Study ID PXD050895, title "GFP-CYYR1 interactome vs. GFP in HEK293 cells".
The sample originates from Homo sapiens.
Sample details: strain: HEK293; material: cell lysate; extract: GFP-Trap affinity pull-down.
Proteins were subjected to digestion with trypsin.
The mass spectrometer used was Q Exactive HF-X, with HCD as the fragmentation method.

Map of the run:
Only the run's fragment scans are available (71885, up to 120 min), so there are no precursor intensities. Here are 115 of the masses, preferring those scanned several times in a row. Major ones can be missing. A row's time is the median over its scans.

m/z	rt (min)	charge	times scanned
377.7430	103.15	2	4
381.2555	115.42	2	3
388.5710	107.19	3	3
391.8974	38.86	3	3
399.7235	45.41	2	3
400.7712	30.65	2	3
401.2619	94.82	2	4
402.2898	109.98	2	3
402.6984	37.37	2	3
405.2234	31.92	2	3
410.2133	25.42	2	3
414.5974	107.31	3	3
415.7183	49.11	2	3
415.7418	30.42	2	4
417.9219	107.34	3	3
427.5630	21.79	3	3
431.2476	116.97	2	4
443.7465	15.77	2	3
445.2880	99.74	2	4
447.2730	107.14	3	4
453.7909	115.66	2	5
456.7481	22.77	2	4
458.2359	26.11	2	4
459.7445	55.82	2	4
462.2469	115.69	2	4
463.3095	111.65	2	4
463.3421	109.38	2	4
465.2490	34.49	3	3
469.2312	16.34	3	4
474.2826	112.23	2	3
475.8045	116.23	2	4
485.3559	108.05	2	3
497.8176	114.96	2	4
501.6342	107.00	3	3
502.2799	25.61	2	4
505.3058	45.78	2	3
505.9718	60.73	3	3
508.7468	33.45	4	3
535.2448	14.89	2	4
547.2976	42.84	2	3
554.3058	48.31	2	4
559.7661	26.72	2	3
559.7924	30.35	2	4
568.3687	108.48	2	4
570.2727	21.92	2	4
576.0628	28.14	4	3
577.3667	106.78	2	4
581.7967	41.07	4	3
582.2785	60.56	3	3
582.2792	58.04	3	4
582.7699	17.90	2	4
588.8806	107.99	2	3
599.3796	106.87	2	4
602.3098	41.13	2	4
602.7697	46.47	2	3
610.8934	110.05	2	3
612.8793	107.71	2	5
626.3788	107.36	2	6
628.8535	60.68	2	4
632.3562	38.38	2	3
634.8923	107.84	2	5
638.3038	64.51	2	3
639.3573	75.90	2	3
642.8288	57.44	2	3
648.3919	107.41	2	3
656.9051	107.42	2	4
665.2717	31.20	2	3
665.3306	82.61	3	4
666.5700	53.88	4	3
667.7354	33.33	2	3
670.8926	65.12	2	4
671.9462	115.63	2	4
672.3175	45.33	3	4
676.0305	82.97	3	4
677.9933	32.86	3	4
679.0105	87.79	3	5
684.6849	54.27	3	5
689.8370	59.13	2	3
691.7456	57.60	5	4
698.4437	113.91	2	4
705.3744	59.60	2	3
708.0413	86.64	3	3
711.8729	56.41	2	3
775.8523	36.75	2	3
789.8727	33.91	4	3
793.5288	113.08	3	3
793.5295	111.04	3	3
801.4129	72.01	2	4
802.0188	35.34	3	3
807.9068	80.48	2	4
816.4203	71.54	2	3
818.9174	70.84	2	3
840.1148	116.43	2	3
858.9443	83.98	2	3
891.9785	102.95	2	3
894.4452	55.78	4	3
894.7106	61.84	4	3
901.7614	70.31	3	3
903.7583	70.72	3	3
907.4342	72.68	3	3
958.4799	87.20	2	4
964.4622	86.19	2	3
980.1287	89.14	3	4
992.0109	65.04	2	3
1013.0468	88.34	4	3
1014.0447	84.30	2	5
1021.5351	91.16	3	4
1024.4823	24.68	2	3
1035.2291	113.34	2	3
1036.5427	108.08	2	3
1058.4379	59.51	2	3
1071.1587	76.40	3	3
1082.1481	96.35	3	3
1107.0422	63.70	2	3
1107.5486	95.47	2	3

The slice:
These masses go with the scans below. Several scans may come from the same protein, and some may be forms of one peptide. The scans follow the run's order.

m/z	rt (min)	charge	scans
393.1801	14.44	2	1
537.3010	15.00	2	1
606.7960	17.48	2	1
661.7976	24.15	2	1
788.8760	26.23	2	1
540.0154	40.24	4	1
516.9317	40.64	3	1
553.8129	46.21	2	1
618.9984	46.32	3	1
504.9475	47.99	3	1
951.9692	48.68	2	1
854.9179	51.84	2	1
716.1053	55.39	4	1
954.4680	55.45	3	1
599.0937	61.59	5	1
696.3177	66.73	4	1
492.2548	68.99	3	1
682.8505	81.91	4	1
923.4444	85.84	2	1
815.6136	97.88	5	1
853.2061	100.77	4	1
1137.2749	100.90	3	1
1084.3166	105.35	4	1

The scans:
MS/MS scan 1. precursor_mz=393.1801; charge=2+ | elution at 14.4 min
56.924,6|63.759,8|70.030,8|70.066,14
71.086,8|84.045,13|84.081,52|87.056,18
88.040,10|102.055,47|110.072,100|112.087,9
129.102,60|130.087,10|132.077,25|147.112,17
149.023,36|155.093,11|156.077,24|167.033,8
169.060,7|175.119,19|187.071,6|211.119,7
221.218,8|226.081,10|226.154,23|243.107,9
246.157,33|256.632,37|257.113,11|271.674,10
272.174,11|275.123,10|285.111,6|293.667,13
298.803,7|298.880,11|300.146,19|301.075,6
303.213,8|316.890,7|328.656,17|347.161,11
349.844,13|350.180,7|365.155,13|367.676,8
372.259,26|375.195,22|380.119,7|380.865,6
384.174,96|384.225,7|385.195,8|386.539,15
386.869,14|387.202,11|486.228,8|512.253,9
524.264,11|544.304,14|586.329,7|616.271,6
Proposed sequence: EGSHEAR
Estimated confidence: 0.99
Explained peaks: 84.045 (immonium E-H2O), 102.055 (a(1)), 110.072 (immonium H), 112.087 (immonium R-NH3), 169.060 (b(2)-H2O), 175.119 (y(1)), 187.071 (b(2)), 246.157 (y(2)), 256.632 (y(4)^2+), 300.146 (y(5)^2+), 328.656 (y(6)^2+), 375.195 (y(3)), 384.174 (p-H2O^2+), 512.253 (y(4))

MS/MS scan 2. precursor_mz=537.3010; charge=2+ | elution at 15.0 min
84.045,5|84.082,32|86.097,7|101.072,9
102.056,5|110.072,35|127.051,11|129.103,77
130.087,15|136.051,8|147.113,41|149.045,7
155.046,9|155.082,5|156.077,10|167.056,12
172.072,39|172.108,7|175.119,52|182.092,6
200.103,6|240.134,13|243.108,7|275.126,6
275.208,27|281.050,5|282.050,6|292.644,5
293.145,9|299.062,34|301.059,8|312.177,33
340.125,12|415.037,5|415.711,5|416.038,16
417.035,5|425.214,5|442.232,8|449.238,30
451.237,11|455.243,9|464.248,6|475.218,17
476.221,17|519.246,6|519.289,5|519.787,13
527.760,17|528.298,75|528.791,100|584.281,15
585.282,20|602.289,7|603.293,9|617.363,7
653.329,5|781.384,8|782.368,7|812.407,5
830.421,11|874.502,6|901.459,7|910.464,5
Proposed sequence: QAEKNVEKK
Estimated confidence: 0.99
Explained peaks: 84.045 (immonium E-H2O), 84.082 (immonium K-NH3), 101.072 (a(1)), 102.056 (immonium E), 129.103 (y(1)-H2O), 130.087 (y(1)-NH3), 147.113 (y(1)), 172.108 (a(2)), 182.092 (b(2)-H2O), 200.103 (b(2)), 275.208 (y(2)), 455.243 (b(8)-H2O^2+), 464.248 (b(8)^2+), 528.298 (p-H2O^2+), 528.791 (p-NH3^2+), 617.363 (y(5)), 653.329 (b(6)-NH3), 781.384 (b(7)-H2O), 782.368 (b(7)-NH3), 874.502 (y(7)), 910.464 (b(8)-NH3)

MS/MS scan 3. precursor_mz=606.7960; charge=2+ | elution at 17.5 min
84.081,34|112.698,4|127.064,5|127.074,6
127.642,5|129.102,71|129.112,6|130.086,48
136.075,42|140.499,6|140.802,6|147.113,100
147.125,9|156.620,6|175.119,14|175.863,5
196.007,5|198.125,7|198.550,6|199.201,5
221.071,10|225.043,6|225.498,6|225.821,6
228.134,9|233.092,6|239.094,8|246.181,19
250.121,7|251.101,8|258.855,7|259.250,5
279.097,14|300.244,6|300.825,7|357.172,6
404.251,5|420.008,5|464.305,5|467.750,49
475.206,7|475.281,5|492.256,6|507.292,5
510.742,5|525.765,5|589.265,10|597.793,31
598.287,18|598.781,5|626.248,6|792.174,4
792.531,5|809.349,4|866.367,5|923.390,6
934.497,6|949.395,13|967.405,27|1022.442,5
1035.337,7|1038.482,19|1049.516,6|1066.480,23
Proposed sequence: YDSSREAGTVK
Estimated confidence: 0.99
Explained peaks: 84.081 (immonium K-NH3), 129.102 (y(1)-H2O), 130.086 (y(1)-NH3), 136.075 (immonium Y), 147.113 (y(1)), 246.181 (y(2)), 251.101 (a(2)), 279.097 (b(2)), 404.251 (y(4)), 467.750 (y(9)^2+), 475.206 (b(9)-H2O^2+), 475.281 (y(5)), 597.793 (p-H2O^2+), 598.287 (p-NH3^2+), 809.349 (b(7)), 866.367 (b(8)), 934.497 (y(9)), 949.395 (b(9)-H2O), 967.405 (b(9)), 1038.482 (a(10)), 1049.516 (y(10)), 1066.480 (b(10))

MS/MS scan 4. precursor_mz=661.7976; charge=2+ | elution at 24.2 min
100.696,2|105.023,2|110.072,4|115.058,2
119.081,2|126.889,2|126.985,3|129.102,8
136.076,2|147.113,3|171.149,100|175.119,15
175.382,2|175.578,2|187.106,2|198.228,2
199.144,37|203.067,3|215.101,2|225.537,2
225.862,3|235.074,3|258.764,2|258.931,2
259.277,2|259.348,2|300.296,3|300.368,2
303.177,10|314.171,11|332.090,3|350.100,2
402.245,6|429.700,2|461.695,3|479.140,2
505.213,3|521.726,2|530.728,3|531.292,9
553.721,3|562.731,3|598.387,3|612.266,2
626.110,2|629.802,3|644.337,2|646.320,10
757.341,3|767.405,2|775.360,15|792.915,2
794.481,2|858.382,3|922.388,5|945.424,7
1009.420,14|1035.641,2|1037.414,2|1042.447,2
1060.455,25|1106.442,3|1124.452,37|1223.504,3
Proposed sequence: VVDSM(+15.99)EDEVQR
Estimated confidence: 0.99
Explained peaks: 171.149 (a(2)), 175.119 (y(1)), 187.106 (VD-CO internal), 199.144 (b(2)), 203.067 (DS internal), 215.101 (VD internal), 235.074 (SM(+15.99) internal), 303.177 (y(2)), 314.171 (b(3)), 332.090 (DSM(+15.99)-H2O internal), 350.100 (DSM(+15.99) internal), 402.245 (y(3)), 429.700 (y(7)-CH4SO^2+), 461.695 (y(7)^2+), 479.140 (DSM(+15.99)E internal), 505.213 (y(8)^2+), 530.728 (y(9)-CH4SO^2+), 531.292 (y(4)), 553.721 (y(9)-H2O^2+), 562.731 (y(9)^2+), 612.266 (y(10)^2+), 629.802 (p-CH4SO^2+), 646.320 (y(5)), 757.341 (y(6)-H2O), 775.360 (y(6)), 922.388 (y(7)), 945.424 (y(8)-CH4SO), 1009.420 (y(8)), 1060.455 (y(9)-CH4SO), 1106.442 (y(9)-H2O), 1124.452 (y(9)), 1223.504 (y(10))

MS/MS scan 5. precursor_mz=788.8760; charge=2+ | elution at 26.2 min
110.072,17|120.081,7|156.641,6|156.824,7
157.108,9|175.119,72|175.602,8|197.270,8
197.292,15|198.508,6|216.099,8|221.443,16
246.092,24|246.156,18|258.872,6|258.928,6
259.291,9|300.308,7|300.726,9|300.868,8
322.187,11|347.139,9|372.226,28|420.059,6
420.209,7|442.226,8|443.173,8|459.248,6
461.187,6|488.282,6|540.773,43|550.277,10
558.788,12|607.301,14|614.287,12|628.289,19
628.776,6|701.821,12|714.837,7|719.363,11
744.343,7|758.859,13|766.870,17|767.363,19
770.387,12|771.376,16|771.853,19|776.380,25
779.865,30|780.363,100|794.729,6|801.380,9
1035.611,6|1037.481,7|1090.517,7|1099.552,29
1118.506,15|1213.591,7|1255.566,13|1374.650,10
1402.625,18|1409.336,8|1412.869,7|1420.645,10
Proposed sequence: MNTNPSRGPYHFR
Estimated confidence: 0.99
Explained peaks: 110.072 (immonium H), 120.081 (immonium F), 157.108 (y(1)-H2O), 175.119 (y(1)), 216.099 (NT internal), 246.092 (b(2)), 322.187 (y(2)), 347.139 (b(3)), 442.226 (y(3)-NH3), 443.173 (b(4)-H2O), 459.248 (y(3)), 461.187 (b(4)), 550.277 (y(9)-NH3^2+), 558.788 (y(9)^2+), 607.301 (y(10)-NH3^2+), 628.289 (b(11)^2+), 701.821 (b(12)^2+), 714.837 (y(12)-NH3^2+), 719.363 (y(5)), 776.380 (y(6)), 779.865 (p-H2O^2+), 780.363 (p-NH3^2+), 801.380 (b(7)), 1090.517 (a(10)), 1099.552 (y(9)-NH3), 1118.506 (b(10)), 1213.591 (y(10)-NH3), 1255.566 (b(11)), 1402.625 (b(12))

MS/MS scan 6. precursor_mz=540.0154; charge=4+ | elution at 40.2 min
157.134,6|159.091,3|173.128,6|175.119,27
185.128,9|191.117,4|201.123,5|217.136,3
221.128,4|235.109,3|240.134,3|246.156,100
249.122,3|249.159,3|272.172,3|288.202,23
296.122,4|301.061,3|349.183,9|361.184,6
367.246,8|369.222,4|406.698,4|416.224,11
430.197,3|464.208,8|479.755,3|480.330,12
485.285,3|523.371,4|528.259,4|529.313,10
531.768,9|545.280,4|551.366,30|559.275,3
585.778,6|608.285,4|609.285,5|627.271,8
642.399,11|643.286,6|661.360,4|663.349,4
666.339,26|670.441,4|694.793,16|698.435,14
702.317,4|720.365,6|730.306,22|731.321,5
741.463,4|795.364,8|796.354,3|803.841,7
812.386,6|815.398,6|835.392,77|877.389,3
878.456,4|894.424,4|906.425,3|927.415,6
Proposed sequence: RPLLAFACDDKDGKYDSSR
Estimated confidence: 0.99
Explained peaks: 175.119 (y(1)), 349.183 (y(3)), 367.246 (b(3)), 406.698 (y(7)^2+), 464.208 (y(4)), 480.330 (b(4)), 523.371 (a(5)), 528.259 (y(9)^2+), 551.366 (b(5)), 585.778 (y(10)^2+), 627.271 (y(5)), 643.286 (y(11)^2+), 670.441 (a(6)), 694.793 (y(12)^2+), 698.435 (b(6)), 730.306 (y(13)^2+), 795.364 (y(7)-NH3), 803.841 (y(14)^2+), 812.386 (y(7)), 927.415 (y(8))

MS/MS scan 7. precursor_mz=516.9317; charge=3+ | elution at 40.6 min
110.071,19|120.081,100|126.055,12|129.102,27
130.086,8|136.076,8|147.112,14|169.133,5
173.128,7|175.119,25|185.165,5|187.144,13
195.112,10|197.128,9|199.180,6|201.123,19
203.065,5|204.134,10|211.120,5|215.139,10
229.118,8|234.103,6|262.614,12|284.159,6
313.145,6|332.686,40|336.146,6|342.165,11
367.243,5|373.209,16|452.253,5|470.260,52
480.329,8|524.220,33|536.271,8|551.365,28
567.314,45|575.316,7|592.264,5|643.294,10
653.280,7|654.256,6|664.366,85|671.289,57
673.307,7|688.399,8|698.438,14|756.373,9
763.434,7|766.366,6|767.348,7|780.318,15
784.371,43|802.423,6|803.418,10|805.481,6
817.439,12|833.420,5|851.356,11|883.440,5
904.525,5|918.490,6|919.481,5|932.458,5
Against scan 6, the neutral mass is about 608.26 Da lighter. The peaks in common include that scan's b(3), b(4), b(5) and b(6). Shifted by that mass: that scan's y(7) to 204.134 (y(2) here).
Proposed sequence: RPLLAFACDDKDGK
Estimated confidence: 0.99
Explained peaks: 120.081 (immonium F), 129.102 (y(1)-H2O), 130.086 (y(1)-NH3), 147.112 (y(1)), 175.119 (b(3)-H2O^2+), 204.134 (y(2)), 367.243 (b(3)), 480.329 (b(4)), 551.365 (b(5)), 698.438 (b(6)), 780.318 (y(7)), 851.356 (y(8))
Probably co-isolated: HSQNGFIVPPPPEK (3+, m/z 516.27): 373.209 (y(3)), 470.260 (y(4)), 524.220 (b(5)), 567.314 (y(5)), 664.366 (y(6)), 671.289 (b(6)), 763.434 (y(7)), 784.371 (b(7)), 883.440 (b(8))

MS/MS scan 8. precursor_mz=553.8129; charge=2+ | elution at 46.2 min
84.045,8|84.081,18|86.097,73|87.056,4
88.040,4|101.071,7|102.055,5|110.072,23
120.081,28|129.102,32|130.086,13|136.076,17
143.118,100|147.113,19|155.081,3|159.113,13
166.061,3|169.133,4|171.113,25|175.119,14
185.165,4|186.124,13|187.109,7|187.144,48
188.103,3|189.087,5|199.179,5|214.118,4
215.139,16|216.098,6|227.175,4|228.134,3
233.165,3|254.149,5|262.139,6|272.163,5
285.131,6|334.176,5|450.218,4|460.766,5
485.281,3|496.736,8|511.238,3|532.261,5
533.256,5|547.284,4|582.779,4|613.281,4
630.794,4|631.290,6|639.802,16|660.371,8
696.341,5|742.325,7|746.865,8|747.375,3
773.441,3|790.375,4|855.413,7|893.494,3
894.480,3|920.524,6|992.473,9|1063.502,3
Proposed sequence: SVFLLEKDR
Estimated confidence: 0.70
Explained peaks: 84.045 (immonium E-H2O), 84.081 (immonium K-NH3), 86.097 (immonium L/I), 88.040 (immonium D), 102.055 (immonium E), 120.081 (immonium F), 159.113 (a(2)), 175.119 (y(1)), 187.109 (b(2)), 334.176 (b(3)), 460.766 (y(7)^2+), 547.284 (y(4)), 660.371 (y(5)), 773.441 (y(6)), 920.524 (y(7))

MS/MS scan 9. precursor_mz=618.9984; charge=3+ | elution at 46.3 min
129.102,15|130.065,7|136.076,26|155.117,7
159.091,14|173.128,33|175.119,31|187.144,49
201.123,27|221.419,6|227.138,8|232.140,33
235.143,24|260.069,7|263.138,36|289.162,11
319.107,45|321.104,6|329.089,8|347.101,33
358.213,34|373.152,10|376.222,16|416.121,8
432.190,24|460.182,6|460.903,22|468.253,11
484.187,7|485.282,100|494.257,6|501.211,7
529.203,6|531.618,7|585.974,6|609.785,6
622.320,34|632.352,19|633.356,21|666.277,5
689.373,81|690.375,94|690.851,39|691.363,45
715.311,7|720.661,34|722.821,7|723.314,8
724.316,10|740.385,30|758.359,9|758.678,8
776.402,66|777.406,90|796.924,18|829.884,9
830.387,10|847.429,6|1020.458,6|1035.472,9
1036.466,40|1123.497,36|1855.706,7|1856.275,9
Proposed sequence: VYIVHGVQEDLRVDGR
Estimated confidence: 0.90
Explained peaks: 136.076 (immonium Y), 175.119 (y(1)), 232.140 (y(2)), 235.143 (a(2)), 263.138 (b(2)), 358.213 (y(6)^2+), 376.222 (b(3)), 531.618 (y(14)^3+), 585.974 (y(15)^3+), 622.320 (y(11)^2+), 690.851 (y(12)^2+), 740.385 (y(13)^2+), 796.924 (y(14)^2+)

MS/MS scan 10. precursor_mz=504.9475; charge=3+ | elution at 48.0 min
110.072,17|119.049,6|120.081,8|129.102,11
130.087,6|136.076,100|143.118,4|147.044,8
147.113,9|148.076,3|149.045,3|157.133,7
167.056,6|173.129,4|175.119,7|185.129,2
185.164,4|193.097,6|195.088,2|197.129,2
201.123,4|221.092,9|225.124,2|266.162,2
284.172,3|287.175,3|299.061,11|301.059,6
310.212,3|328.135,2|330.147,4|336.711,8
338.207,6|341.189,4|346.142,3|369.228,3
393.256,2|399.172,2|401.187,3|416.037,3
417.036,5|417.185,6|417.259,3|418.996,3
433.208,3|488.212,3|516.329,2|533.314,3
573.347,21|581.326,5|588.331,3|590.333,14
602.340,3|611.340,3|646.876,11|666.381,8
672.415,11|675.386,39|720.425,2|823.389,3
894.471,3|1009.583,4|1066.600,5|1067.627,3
Proposed sequence: YGINNIRELVGHK
Estimated confidence: 0.99
Explained peaks: 110.072 (immonium H), 129.102 (y(1)-H2O), 130.087 (y(1)-NH3), 136.076 (immonium Y), 147.113 (y(1)), 193.097 (a(2)), 195.088 (GH internal), 221.092 (b(2)), 266.162 (y(2)-H2O), 284.172 (y(2)), 533.314 (y(9)^2+), 581.326 (y(10)-H2O^2+), 590.333 (y(10)^2+), 646.876 (y(11)^2+), 666.381 (y(12)-H2O^2+), 675.386 (y(12)^2+)

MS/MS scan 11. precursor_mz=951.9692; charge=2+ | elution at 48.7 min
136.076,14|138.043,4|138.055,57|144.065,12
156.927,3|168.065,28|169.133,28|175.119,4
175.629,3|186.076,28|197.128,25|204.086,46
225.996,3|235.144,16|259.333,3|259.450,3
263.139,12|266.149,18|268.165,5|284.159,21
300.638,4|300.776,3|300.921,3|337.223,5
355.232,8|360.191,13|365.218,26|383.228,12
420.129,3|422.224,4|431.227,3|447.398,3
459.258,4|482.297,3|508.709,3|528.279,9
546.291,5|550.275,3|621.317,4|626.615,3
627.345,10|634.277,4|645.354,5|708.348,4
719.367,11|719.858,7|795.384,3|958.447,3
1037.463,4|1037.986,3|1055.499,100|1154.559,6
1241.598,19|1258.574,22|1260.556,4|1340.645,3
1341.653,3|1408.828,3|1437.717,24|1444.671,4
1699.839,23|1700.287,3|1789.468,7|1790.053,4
Proposed sequence: VYPVSVPYSSAQSTSK and O-linked sugar of composition HexNAc1 (+203.079 Da), position not fixed by the fragments
Estimated confidence: 0.90
Explained peaks: 136.076 (immonium Y), 138.055 (ox HexNAc fragment), 144.065 (ox HexNAc fragment), 168.065 (ox HexNAc-2H2O), 169.133 (PV-CO internal), 186.076 (ox HexNAc-H2O), 197.128 (PV internal), 204.086 (ox HexNAc), 235.144 (a(2)), 263.139 (b(2)), 266.149 (PVS-H2O internal), 284.159 (PVS internal), 360.191 (b(3)), 383.228 (PVSV internal), 422.224 (y(4)), 459.258 (b(4)), 528.279 (b(5)-H2O), 546.291 (b(5)), 550.275 (y(5)), 621.317 (y(6)), 627.345 (b(6)-H2O), 634.277 (PYSSAQ internal), 645.354 (b(6)), 708.348 (y(7)), 719.367 (y(14)^2+), 795.384 (y(8)), 958.447 (y(9)), 1055.499 (y(10)), 1154.559 (y(11)), 1241.598 (y(12)), 1437.717 (y(14)), 1699.839 (Y0)

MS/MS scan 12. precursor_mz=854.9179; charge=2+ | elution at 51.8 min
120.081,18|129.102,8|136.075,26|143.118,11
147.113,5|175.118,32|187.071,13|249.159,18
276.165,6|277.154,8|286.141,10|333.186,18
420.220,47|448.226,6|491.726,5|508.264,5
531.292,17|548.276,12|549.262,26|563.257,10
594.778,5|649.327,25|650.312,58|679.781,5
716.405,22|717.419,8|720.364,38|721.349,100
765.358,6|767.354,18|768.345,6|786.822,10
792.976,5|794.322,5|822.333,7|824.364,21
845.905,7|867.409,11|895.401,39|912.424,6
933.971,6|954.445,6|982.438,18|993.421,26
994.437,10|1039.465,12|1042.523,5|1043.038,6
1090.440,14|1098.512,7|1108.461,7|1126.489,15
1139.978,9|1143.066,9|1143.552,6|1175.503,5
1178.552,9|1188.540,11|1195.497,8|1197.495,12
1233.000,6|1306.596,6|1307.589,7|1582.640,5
Proposed sequence: VFRVVDSMEDEVQR
Estimated confidence: 0.90
Explained peaks: 120.081 (immonium F), 175.118 (y(1)), 531.292 (y(4)), 716.405 (b(6)), 845.905 (p-H2O^2+), 993.421 (y(8)), 1090.440 (y(9)-H2O), 1108.461 (y(9)), 1178.552 (b(10)), 1306.596 (y(11)), 1307.589 (b(11))

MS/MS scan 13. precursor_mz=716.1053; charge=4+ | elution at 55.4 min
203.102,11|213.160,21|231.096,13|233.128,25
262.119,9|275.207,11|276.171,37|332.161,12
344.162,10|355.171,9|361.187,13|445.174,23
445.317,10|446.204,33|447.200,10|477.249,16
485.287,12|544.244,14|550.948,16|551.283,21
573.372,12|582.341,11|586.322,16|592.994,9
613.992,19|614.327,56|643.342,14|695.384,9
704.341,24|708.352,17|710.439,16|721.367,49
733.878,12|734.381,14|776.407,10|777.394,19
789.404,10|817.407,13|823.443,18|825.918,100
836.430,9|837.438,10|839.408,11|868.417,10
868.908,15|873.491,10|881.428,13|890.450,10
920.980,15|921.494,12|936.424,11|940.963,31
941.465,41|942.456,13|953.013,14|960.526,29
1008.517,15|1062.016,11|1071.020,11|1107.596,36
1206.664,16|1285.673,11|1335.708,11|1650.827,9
Proposed sequence: FKPAYNPYTEPSMEVFSYHQGLKK
Estimated confidence: 0.99
Explained peaks: 203.102 (TE-CO internal), 231.096 (TE internal), 275.207 (y(2)), 276.171 (b(2)), 332.161 (PAY internal), 361.187 (b(6)^2+), 445.174 (EPSM internal), 445.317 (y(4)), 446.204 (PAYN internal), 544.244 (PSMEV internal), 550.948 (y(14)^3+), 551.283 (y(14)^3+ isotope), 573.372 (y(5)), 704.341 (b(6)-NH3), 710.439 (y(6)), 721.367 (b(6)), 733.878 (y(12)^2+), 734.381 (y(12)^2+ isotope), 777.394 (y(13)^2+), 817.407 (y(14)-NH3^2+), 825.918 (y(14)^2+), 868.908 (b(15)-H2O^2+), 873.491 (y(7)), 881.428 (y(15)-H2O^2+), 890.450 (y(15)^2+), 940.963 (y(16)^2+), 941.465 (y(16)^2+ isotope), 960.526 (y(8)), 1062.016 (y(18)-H2O^2+), 1071.020 (y(18)^2+), 1107.596 (y(9)), 1206.664 (y(10)), 1335.708 (y(11)), 1650.827 (y(14))

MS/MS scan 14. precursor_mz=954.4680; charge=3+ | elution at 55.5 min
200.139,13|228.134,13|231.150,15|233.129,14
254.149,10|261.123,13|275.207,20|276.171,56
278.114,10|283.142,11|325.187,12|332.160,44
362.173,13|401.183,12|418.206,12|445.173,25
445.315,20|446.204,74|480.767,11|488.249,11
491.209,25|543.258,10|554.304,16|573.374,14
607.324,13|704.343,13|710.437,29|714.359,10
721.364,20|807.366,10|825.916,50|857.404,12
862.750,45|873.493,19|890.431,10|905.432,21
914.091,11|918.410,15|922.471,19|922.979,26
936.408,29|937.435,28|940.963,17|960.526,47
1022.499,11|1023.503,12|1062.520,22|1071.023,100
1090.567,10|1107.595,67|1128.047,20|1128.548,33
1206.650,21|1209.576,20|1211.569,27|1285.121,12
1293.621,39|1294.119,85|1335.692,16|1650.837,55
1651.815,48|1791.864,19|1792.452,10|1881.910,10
Same neutral mass as scan 13, in a different charge state and at about the same time. Recurring here: scan 13's y(9), y(10), y(11), y(14), y(14)^2+, y(15)^2+, y(16)^2+ and y(18)^2+.
Proposed sequence: FKPAYNPYTEPSMEVFSYHQGLKK
Estimated confidence: 0.99
Explained peaks: 233.129 (PY-CO internal), 261.123 (PY internal), 275.207 (y(2)), 276.171 (b(2)), 278.114 (YN internal), 332.160 (PAY internal), 362.173 (PYT internal), 445.173 (EPSM internal), 445.315 (y(4)), 446.204 (PAYN internal), 480.767 (y(8)^2+), 543.258 (PAYNP internal), 554.304 (y(9)^2+), 573.374 (y(5)), 607.324 (b(5)), 704.343 (b(6)-NH3), 710.437 (y(6)), 721.364 (b(6)), 825.916 (y(14)^2+), 862.750 (y(22)^3+), 873.493 (y(7)), 890.431 (y(15)^2+), 940.963 (y(16)^2+), 960.526 (y(8)), 1022.499 (y(17)^2+), 1062.520 (y(18)-NH3^2+), 1071.023 (y(18)^2+), 1090.567 (y(9)-NH3), 1107.595 (y(9)), 1128.047 (y(19)^2+), 1128.548 (y(19)^2+ isotope), 1206.650 (y(10)), 1209.576 (y(20)^2+), 1211.569 (b(10)), 1293.621 (y(22)^2+), 1294.119 (b(22)^2+), 1335.692 (y(11)), 1650.837 (y(14))

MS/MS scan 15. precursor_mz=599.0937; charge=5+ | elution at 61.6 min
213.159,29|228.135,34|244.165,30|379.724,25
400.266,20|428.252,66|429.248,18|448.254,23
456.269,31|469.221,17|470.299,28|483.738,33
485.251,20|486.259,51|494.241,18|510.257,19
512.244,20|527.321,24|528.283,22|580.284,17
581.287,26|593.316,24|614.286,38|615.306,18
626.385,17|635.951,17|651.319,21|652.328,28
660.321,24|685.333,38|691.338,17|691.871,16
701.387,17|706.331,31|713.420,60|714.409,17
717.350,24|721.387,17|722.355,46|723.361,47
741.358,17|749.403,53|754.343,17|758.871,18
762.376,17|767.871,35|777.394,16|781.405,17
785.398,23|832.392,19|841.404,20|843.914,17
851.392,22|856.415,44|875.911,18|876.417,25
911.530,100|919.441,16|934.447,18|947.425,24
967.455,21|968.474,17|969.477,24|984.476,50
Proposed sequence: SRPAHSLPPGEDGRVEPYVDFAEFYR
Estimated confidence: 0.90
Explained peaks: 485.251 (y(3)), 614.286 (y(4)), 651.319 (b(13)^2+), 685.333 (y(5)), 749.403 (b(7)), 758.871 (y(12)-H2O^2+), 767.871 (y(12)^2+), 832.392 (y(6)), 947.425 (y(7))

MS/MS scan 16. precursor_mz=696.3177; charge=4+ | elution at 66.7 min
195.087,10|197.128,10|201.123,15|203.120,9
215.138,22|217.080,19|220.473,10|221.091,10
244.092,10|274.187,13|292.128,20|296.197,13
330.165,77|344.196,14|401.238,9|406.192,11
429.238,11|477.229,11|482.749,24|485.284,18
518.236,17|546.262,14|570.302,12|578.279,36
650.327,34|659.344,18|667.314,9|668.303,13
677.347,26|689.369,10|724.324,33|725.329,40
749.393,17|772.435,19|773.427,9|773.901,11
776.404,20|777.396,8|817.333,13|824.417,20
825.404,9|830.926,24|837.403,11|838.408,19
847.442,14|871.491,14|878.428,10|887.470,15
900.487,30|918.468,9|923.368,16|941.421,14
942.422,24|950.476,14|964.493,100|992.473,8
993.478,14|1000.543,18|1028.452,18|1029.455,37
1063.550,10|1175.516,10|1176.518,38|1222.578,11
Proposed sequence: GHGDSVDQLCWHPSNPDLFVTASGDK
Estimated confidence: 0.90
Explained peaks: 195.087 (b(2)), 330.165 (y(7)-H2O^2+), 406.192 (y(4)), 477.229 (y(5)), 578.279 (y(6)), 659.344 (y(7)-H2O), 667.314 (y(13)-NH3^2+), 677.347 (y(7)), 817.333 (b(15)^2+), 824.417 (y(8)), 923.368 (b(17)^2+)

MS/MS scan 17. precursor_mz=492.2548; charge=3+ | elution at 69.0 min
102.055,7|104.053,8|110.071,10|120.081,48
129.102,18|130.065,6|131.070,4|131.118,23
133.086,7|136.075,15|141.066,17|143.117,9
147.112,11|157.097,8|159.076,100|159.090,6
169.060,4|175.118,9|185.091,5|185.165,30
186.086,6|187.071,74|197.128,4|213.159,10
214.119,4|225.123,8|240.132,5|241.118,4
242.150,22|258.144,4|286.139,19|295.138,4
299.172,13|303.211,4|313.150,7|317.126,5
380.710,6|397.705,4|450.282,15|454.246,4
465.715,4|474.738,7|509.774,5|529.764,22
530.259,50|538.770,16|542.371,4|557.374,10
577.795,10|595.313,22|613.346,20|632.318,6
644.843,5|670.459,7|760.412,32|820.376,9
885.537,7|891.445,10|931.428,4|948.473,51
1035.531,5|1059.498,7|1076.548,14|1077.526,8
Proposed sequence: DAVLQGMFYFRK
Estimated confidence: 0.99
Explained peaks: 104.053 (immonium M), 120.081 (immonium F), 129.102 (y(1)-H2O), 136.075 (immonium Y), 147.112 (y(1)), 159.076 (a(2)), 169.060 (b(2)-H2O), 185.165 (VL-CO internal), 186.086 (QG internal), 187.071 (b(2)), 213.159 (VL internal), 242.150 (LQ internal), 258.144 (a(3)), 286.139 (b(3)), 299.172 (LQG internal), 303.211 (y(2)), 317.126 (QGM internal), 380.710 (y(5)^2+), 450.282 (y(3)), 474.738 (y(7)^2+), 530.259 (y(8)-NH3^2+), 538.770 (y(8)^2+), 595.313 (y(9)^2+), 613.346 (y(4)), 644.843 (y(10)^2+), 760.412 (y(5)), 891.445 (y(6)), 948.473 (y(7)), 1059.498 (y(8)-NH3)

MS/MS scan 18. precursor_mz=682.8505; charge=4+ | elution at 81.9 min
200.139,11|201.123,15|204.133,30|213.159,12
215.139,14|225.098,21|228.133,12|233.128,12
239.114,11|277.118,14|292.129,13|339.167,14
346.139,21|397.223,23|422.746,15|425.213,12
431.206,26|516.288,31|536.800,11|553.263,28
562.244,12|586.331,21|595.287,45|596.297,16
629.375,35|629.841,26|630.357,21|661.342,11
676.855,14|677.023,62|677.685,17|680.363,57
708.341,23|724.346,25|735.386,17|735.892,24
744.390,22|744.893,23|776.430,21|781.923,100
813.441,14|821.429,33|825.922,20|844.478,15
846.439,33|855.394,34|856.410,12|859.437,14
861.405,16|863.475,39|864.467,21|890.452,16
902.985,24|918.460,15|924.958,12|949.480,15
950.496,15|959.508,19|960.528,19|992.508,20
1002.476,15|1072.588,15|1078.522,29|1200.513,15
Proposed sequence: SLSHPWLQEYQTWLDLRELEGK
Estimated confidence: 0.99
Explained peaks: 201.123 (b(2)), 204.133 (y(2)), 397.223 (PWL internal), 422.746 (y(7)^2+), 425.213 (b(4)), 536.800 (y(9)^2+), 629.841 (y(10)^2+), 680.363 (y(11)^2+), 708.341 (b(6)), 735.386 (y(12)-H2O^2+), 735.892 (y(12)-H2O^2+ isotope), 744.390 (y(12)^2+), 744.893 (y(12)^2+ isotope), 821.429 (b(7)), 825.922 (y(13)^2+), 844.478 (y(7)), 890.452 (y(14)^2+), 949.480 (b(8)), 959.508 (y(8)), 1072.588 (y(9)), 1078.522 (b(9))

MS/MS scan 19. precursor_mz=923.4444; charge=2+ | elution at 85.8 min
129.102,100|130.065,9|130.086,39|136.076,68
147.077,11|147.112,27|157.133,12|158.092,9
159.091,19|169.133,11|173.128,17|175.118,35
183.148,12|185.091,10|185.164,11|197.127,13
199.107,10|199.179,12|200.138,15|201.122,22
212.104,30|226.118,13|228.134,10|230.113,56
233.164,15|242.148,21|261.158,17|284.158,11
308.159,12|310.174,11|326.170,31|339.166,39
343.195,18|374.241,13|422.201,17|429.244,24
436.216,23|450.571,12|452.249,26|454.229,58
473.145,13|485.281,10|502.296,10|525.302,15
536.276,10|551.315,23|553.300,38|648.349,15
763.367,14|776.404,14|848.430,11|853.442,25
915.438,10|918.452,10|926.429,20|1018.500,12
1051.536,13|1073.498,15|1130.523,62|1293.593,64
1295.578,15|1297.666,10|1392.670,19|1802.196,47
Proposed sequence: (-17.03)-QITQVYGFYDECLRK
Estimated confidence: 0.99
Explained peaks: 129.102 (y(1)-H2O), 130.086 (y(1)-NH3), 136.076 (immonium Y), 147.112 (y(1)), 197.127 (a(2)), 308.159 (b(3)-H2O), 326.170 (b(3)), 343.195 (ITQ internal), 436.216 (b(4)-H2O), 454.229 (b(4)), 525.302 (a(5)), 536.276 (b(5)-NH3), 553.300 (b(5)), 648.349 (y(5)), 763.367 (y(6)), 926.429 (y(7)), 1073.498 (y(8)), 1130.523 (y(9)), 1293.593 (y(10)), 1392.670 (y(11))

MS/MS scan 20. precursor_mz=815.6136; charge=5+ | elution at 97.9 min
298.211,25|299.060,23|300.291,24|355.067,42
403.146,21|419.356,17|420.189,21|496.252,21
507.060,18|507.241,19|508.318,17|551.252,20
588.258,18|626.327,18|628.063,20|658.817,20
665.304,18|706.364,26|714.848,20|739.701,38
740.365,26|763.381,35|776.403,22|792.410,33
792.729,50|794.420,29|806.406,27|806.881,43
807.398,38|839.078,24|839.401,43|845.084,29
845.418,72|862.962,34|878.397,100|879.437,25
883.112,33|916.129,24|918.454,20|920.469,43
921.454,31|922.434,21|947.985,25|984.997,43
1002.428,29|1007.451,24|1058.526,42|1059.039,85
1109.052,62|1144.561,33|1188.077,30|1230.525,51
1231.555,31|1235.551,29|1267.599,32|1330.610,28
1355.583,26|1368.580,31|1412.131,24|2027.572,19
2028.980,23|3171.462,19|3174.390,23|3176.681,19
Proposed sequence: SSGDIQEGDLVEVVLSASATFEDFQIRPHALTVHSYR
Estimated confidence: 0.90
Explained peaks: 588.258 (b(6)), 739.701 (y(18)^3+), 763.381 (y(19)^3+), 845.084 (y(22)^3+), 845.418 (y(22)^3+ isotope), 862.962 (y(14)^2+), 920.469 (y(15)^2+), 984.997 (y(16)^2+), 1002.428 (b(10)), 1058.526 (y(17)^2+), 1109.052 (y(18)^2+), 1144.561 (y(19)^2+), 1188.077 (y(20)^2+), 1230.525 (b(12))

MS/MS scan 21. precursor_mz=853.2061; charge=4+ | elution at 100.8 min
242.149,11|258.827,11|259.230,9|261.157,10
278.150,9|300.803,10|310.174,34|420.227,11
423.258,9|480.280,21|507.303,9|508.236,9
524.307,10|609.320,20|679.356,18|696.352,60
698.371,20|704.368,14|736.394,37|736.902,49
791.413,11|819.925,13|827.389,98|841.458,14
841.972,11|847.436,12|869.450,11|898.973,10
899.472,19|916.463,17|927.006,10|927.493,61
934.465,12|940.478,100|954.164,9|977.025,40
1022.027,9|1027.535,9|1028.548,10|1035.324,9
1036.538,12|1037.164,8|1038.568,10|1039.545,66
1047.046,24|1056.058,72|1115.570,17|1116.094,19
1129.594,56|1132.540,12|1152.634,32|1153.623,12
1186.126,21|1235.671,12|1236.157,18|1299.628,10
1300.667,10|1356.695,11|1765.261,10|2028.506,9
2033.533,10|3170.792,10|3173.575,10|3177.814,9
Proposed sequence: SKPIIAEPEIHGAQPLDGVTGFLVLMSEGLYK
Estimated confidence: 0.99
Explained peaks: 261.157 (FL internal), 310.174 (y(2)), 423.258 (y(3)), 480.280 (y(4)), 524.307 (PIIAE internal), 609.320 (y(5)), 696.352 (y(6)), 704.368 (b(21)^3+), 736.394 (b(14)^2+), 736.902 (b(14)^2+ isotope), 827.389 (y(7)), 841.458 (b(16)^2+), 898.973 (b(17)^2+), 899.472 (b(17)^2+ isotope), 927.493 (b(18)^2+), 940.478 (y(8)), 977.025 (b(19)^2+), 1027.535 (b(20)^2+), 1039.545 (y(9)), 1047.046 (b(21)-H2O^2+), 1056.058 (b(21)^2+), 1129.594 (b(22)^2+), 1152.634 (y(10)), 1186.126 (b(23)^2+), 1235.671 (b(24)^2+), 1356.695 (y(12))

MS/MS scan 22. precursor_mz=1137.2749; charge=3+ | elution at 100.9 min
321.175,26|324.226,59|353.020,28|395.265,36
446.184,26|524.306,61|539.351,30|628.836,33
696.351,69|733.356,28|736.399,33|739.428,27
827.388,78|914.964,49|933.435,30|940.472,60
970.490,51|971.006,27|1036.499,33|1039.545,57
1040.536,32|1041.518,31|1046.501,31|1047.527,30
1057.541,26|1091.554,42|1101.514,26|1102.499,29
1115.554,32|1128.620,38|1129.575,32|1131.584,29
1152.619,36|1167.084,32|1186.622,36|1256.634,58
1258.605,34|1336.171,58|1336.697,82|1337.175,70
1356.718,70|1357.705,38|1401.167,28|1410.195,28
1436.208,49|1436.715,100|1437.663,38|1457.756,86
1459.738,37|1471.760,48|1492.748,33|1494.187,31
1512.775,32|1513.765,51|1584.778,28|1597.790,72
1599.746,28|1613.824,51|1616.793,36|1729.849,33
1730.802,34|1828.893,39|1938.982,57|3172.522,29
Same neutral mass as scan 21, in a different charge state and at about the same time. Shared peaks include scan 21's b(14)^2+, b(22)^2+, y(6), y(7), y(8), y(9), y(10) and y(12).
Proposed sequence: SKPIIAEPEIHGAQPLDGVTGFLVLMSEGLYK
Estimated confidence: 0.90
Explained peaks: 324.226 (PII internal), 524.306 (PIIAE internal), 539.351 (b(5)), 696.351 (y(6)), 736.399 (b(14)^2+), 739.428 (b(7)), 827.388 (y(7)), 940.472 (y(8)), 1039.545 (y(9)), 1047.527 (b(21)-NH3^2+), 1129.575 (b(22)^2+), 1131.584 (p-NH3^3+), 1152.619 (y(10)), 1336.171 (y(25)^2+), 1356.718 (y(12)), 1357.705 (b(26)^2+), 1436.208 (y(27)^2+), 1436.715 (y(27)^2+ isotope), 1457.756 (y(13)), 1471.760 (b(14)), 1492.748 (y(28)^2+), 1613.824 (y(15)), 1938.982 (y(18))

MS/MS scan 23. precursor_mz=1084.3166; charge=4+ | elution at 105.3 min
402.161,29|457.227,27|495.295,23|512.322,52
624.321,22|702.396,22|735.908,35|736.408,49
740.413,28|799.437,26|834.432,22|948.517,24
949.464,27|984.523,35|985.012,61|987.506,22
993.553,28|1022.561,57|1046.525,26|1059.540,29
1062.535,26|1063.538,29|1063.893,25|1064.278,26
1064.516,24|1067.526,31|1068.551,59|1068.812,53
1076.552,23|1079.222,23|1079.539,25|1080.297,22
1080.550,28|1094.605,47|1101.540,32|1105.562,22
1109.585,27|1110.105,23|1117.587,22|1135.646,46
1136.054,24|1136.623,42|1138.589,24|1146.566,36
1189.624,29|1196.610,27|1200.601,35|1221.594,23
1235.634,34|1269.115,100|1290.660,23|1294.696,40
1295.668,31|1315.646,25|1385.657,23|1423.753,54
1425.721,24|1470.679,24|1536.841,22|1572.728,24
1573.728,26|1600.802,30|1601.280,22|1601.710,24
Proposed sequence: none found

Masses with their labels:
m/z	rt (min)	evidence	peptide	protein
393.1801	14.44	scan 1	EGSHEAR	FARSA
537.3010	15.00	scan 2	QAEKNVEKK	RPL13A
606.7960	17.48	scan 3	YDSSREAGTVK	THOC3
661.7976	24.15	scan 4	VVDSM(+15.99)EDEVQR	FARSA
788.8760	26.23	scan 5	MNTNPSRGPYHFR	RPL13A
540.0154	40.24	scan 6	RPLLAFACDDKDGKYDSSR	THOC3
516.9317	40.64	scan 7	RPLLAFACDDKDGK	THOC3
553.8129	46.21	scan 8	SVFLLEKDR (uncertain)	THOC3, if the peptide is right
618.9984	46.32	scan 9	VYIVHGVQEDLRVDGR	EXOSC7
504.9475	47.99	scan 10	YGINNIRELVGHK	FARSA
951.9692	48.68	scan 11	VYPVSVPYSSAQSTSK plus O-linked sugar of composition HexNAc1 (+203.079 Da), site not determined	TAB1
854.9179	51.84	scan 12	VFRVVDSMEDEVQR	FARSA
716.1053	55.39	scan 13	FKPAYNPYTEPSMEVFSYHQGLKK	FARSA
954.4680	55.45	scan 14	FKPAYNPYTEPSMEVFSYHQGLKK	FARSA
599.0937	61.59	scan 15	SRPAHSLPPGEDGRVEPYVDFAEFYR	TAB1
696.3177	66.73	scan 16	GHGDSVDQLCWHPSNPDLFVTASGDK	THOC3
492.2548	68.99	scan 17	DAVLQGMFYFRK	GCLC
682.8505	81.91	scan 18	SLSHPWLQEYQTWLDLRELEGK	PRKD2
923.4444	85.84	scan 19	(-17.03)-QITQVYGFYDECLRK	PPP2CA (or a close relative)
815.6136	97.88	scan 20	SSGDIQEGDLVEVVLSASATFEDFQIRPHALTVHSYR	PRKD2
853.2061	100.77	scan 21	SKPIIAEPEIHGAQPLDGVTGFLVLMSEGLYK	TAB1
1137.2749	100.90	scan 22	SKPIIAEPEIHGAQPLDGVTGFLVLMSEGLYK	TAB1
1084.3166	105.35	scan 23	unknown	-

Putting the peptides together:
- Scans 1, 4, 10, 12, 13 and 14: 5 peptides of Phenylalanine--tRNA ligase alpha subunit (FARSA, Q9Y285). These scans cover residues 73-79, 125-138, 405-428 and 469-481 of its 508 residues.
- Scans 2 and 5: 2 peptides of Large ribosomal subunit protein uL13 (RPL13A, P40429). These scans cover residues 62-74 and 180-188 of its 203 residues.
- Scans 3, 6, 7 and 16: 4 peptides of THO complex subunit 3 (THOC3, Q96J01). These scans cover residues 97-122 and 319-343 of its 351 residues. Scan 8 may belong here too.
- Scans 11, 15, 21 and 22: 3 peptides of TGF-beta-activated kinase 1 and MAP3K7-binding protein 1 (TAB1, Q15750). These scans cover residues 263-294, 387-402 and 464-489 of its 504 residues.
- Scans 18 and 20: 2 peptides of Serine/threonine-protein kinase D2 (PRKD2, Q9BZL6). These scans cover residues 111-147 and 801-822 of its 878 residues.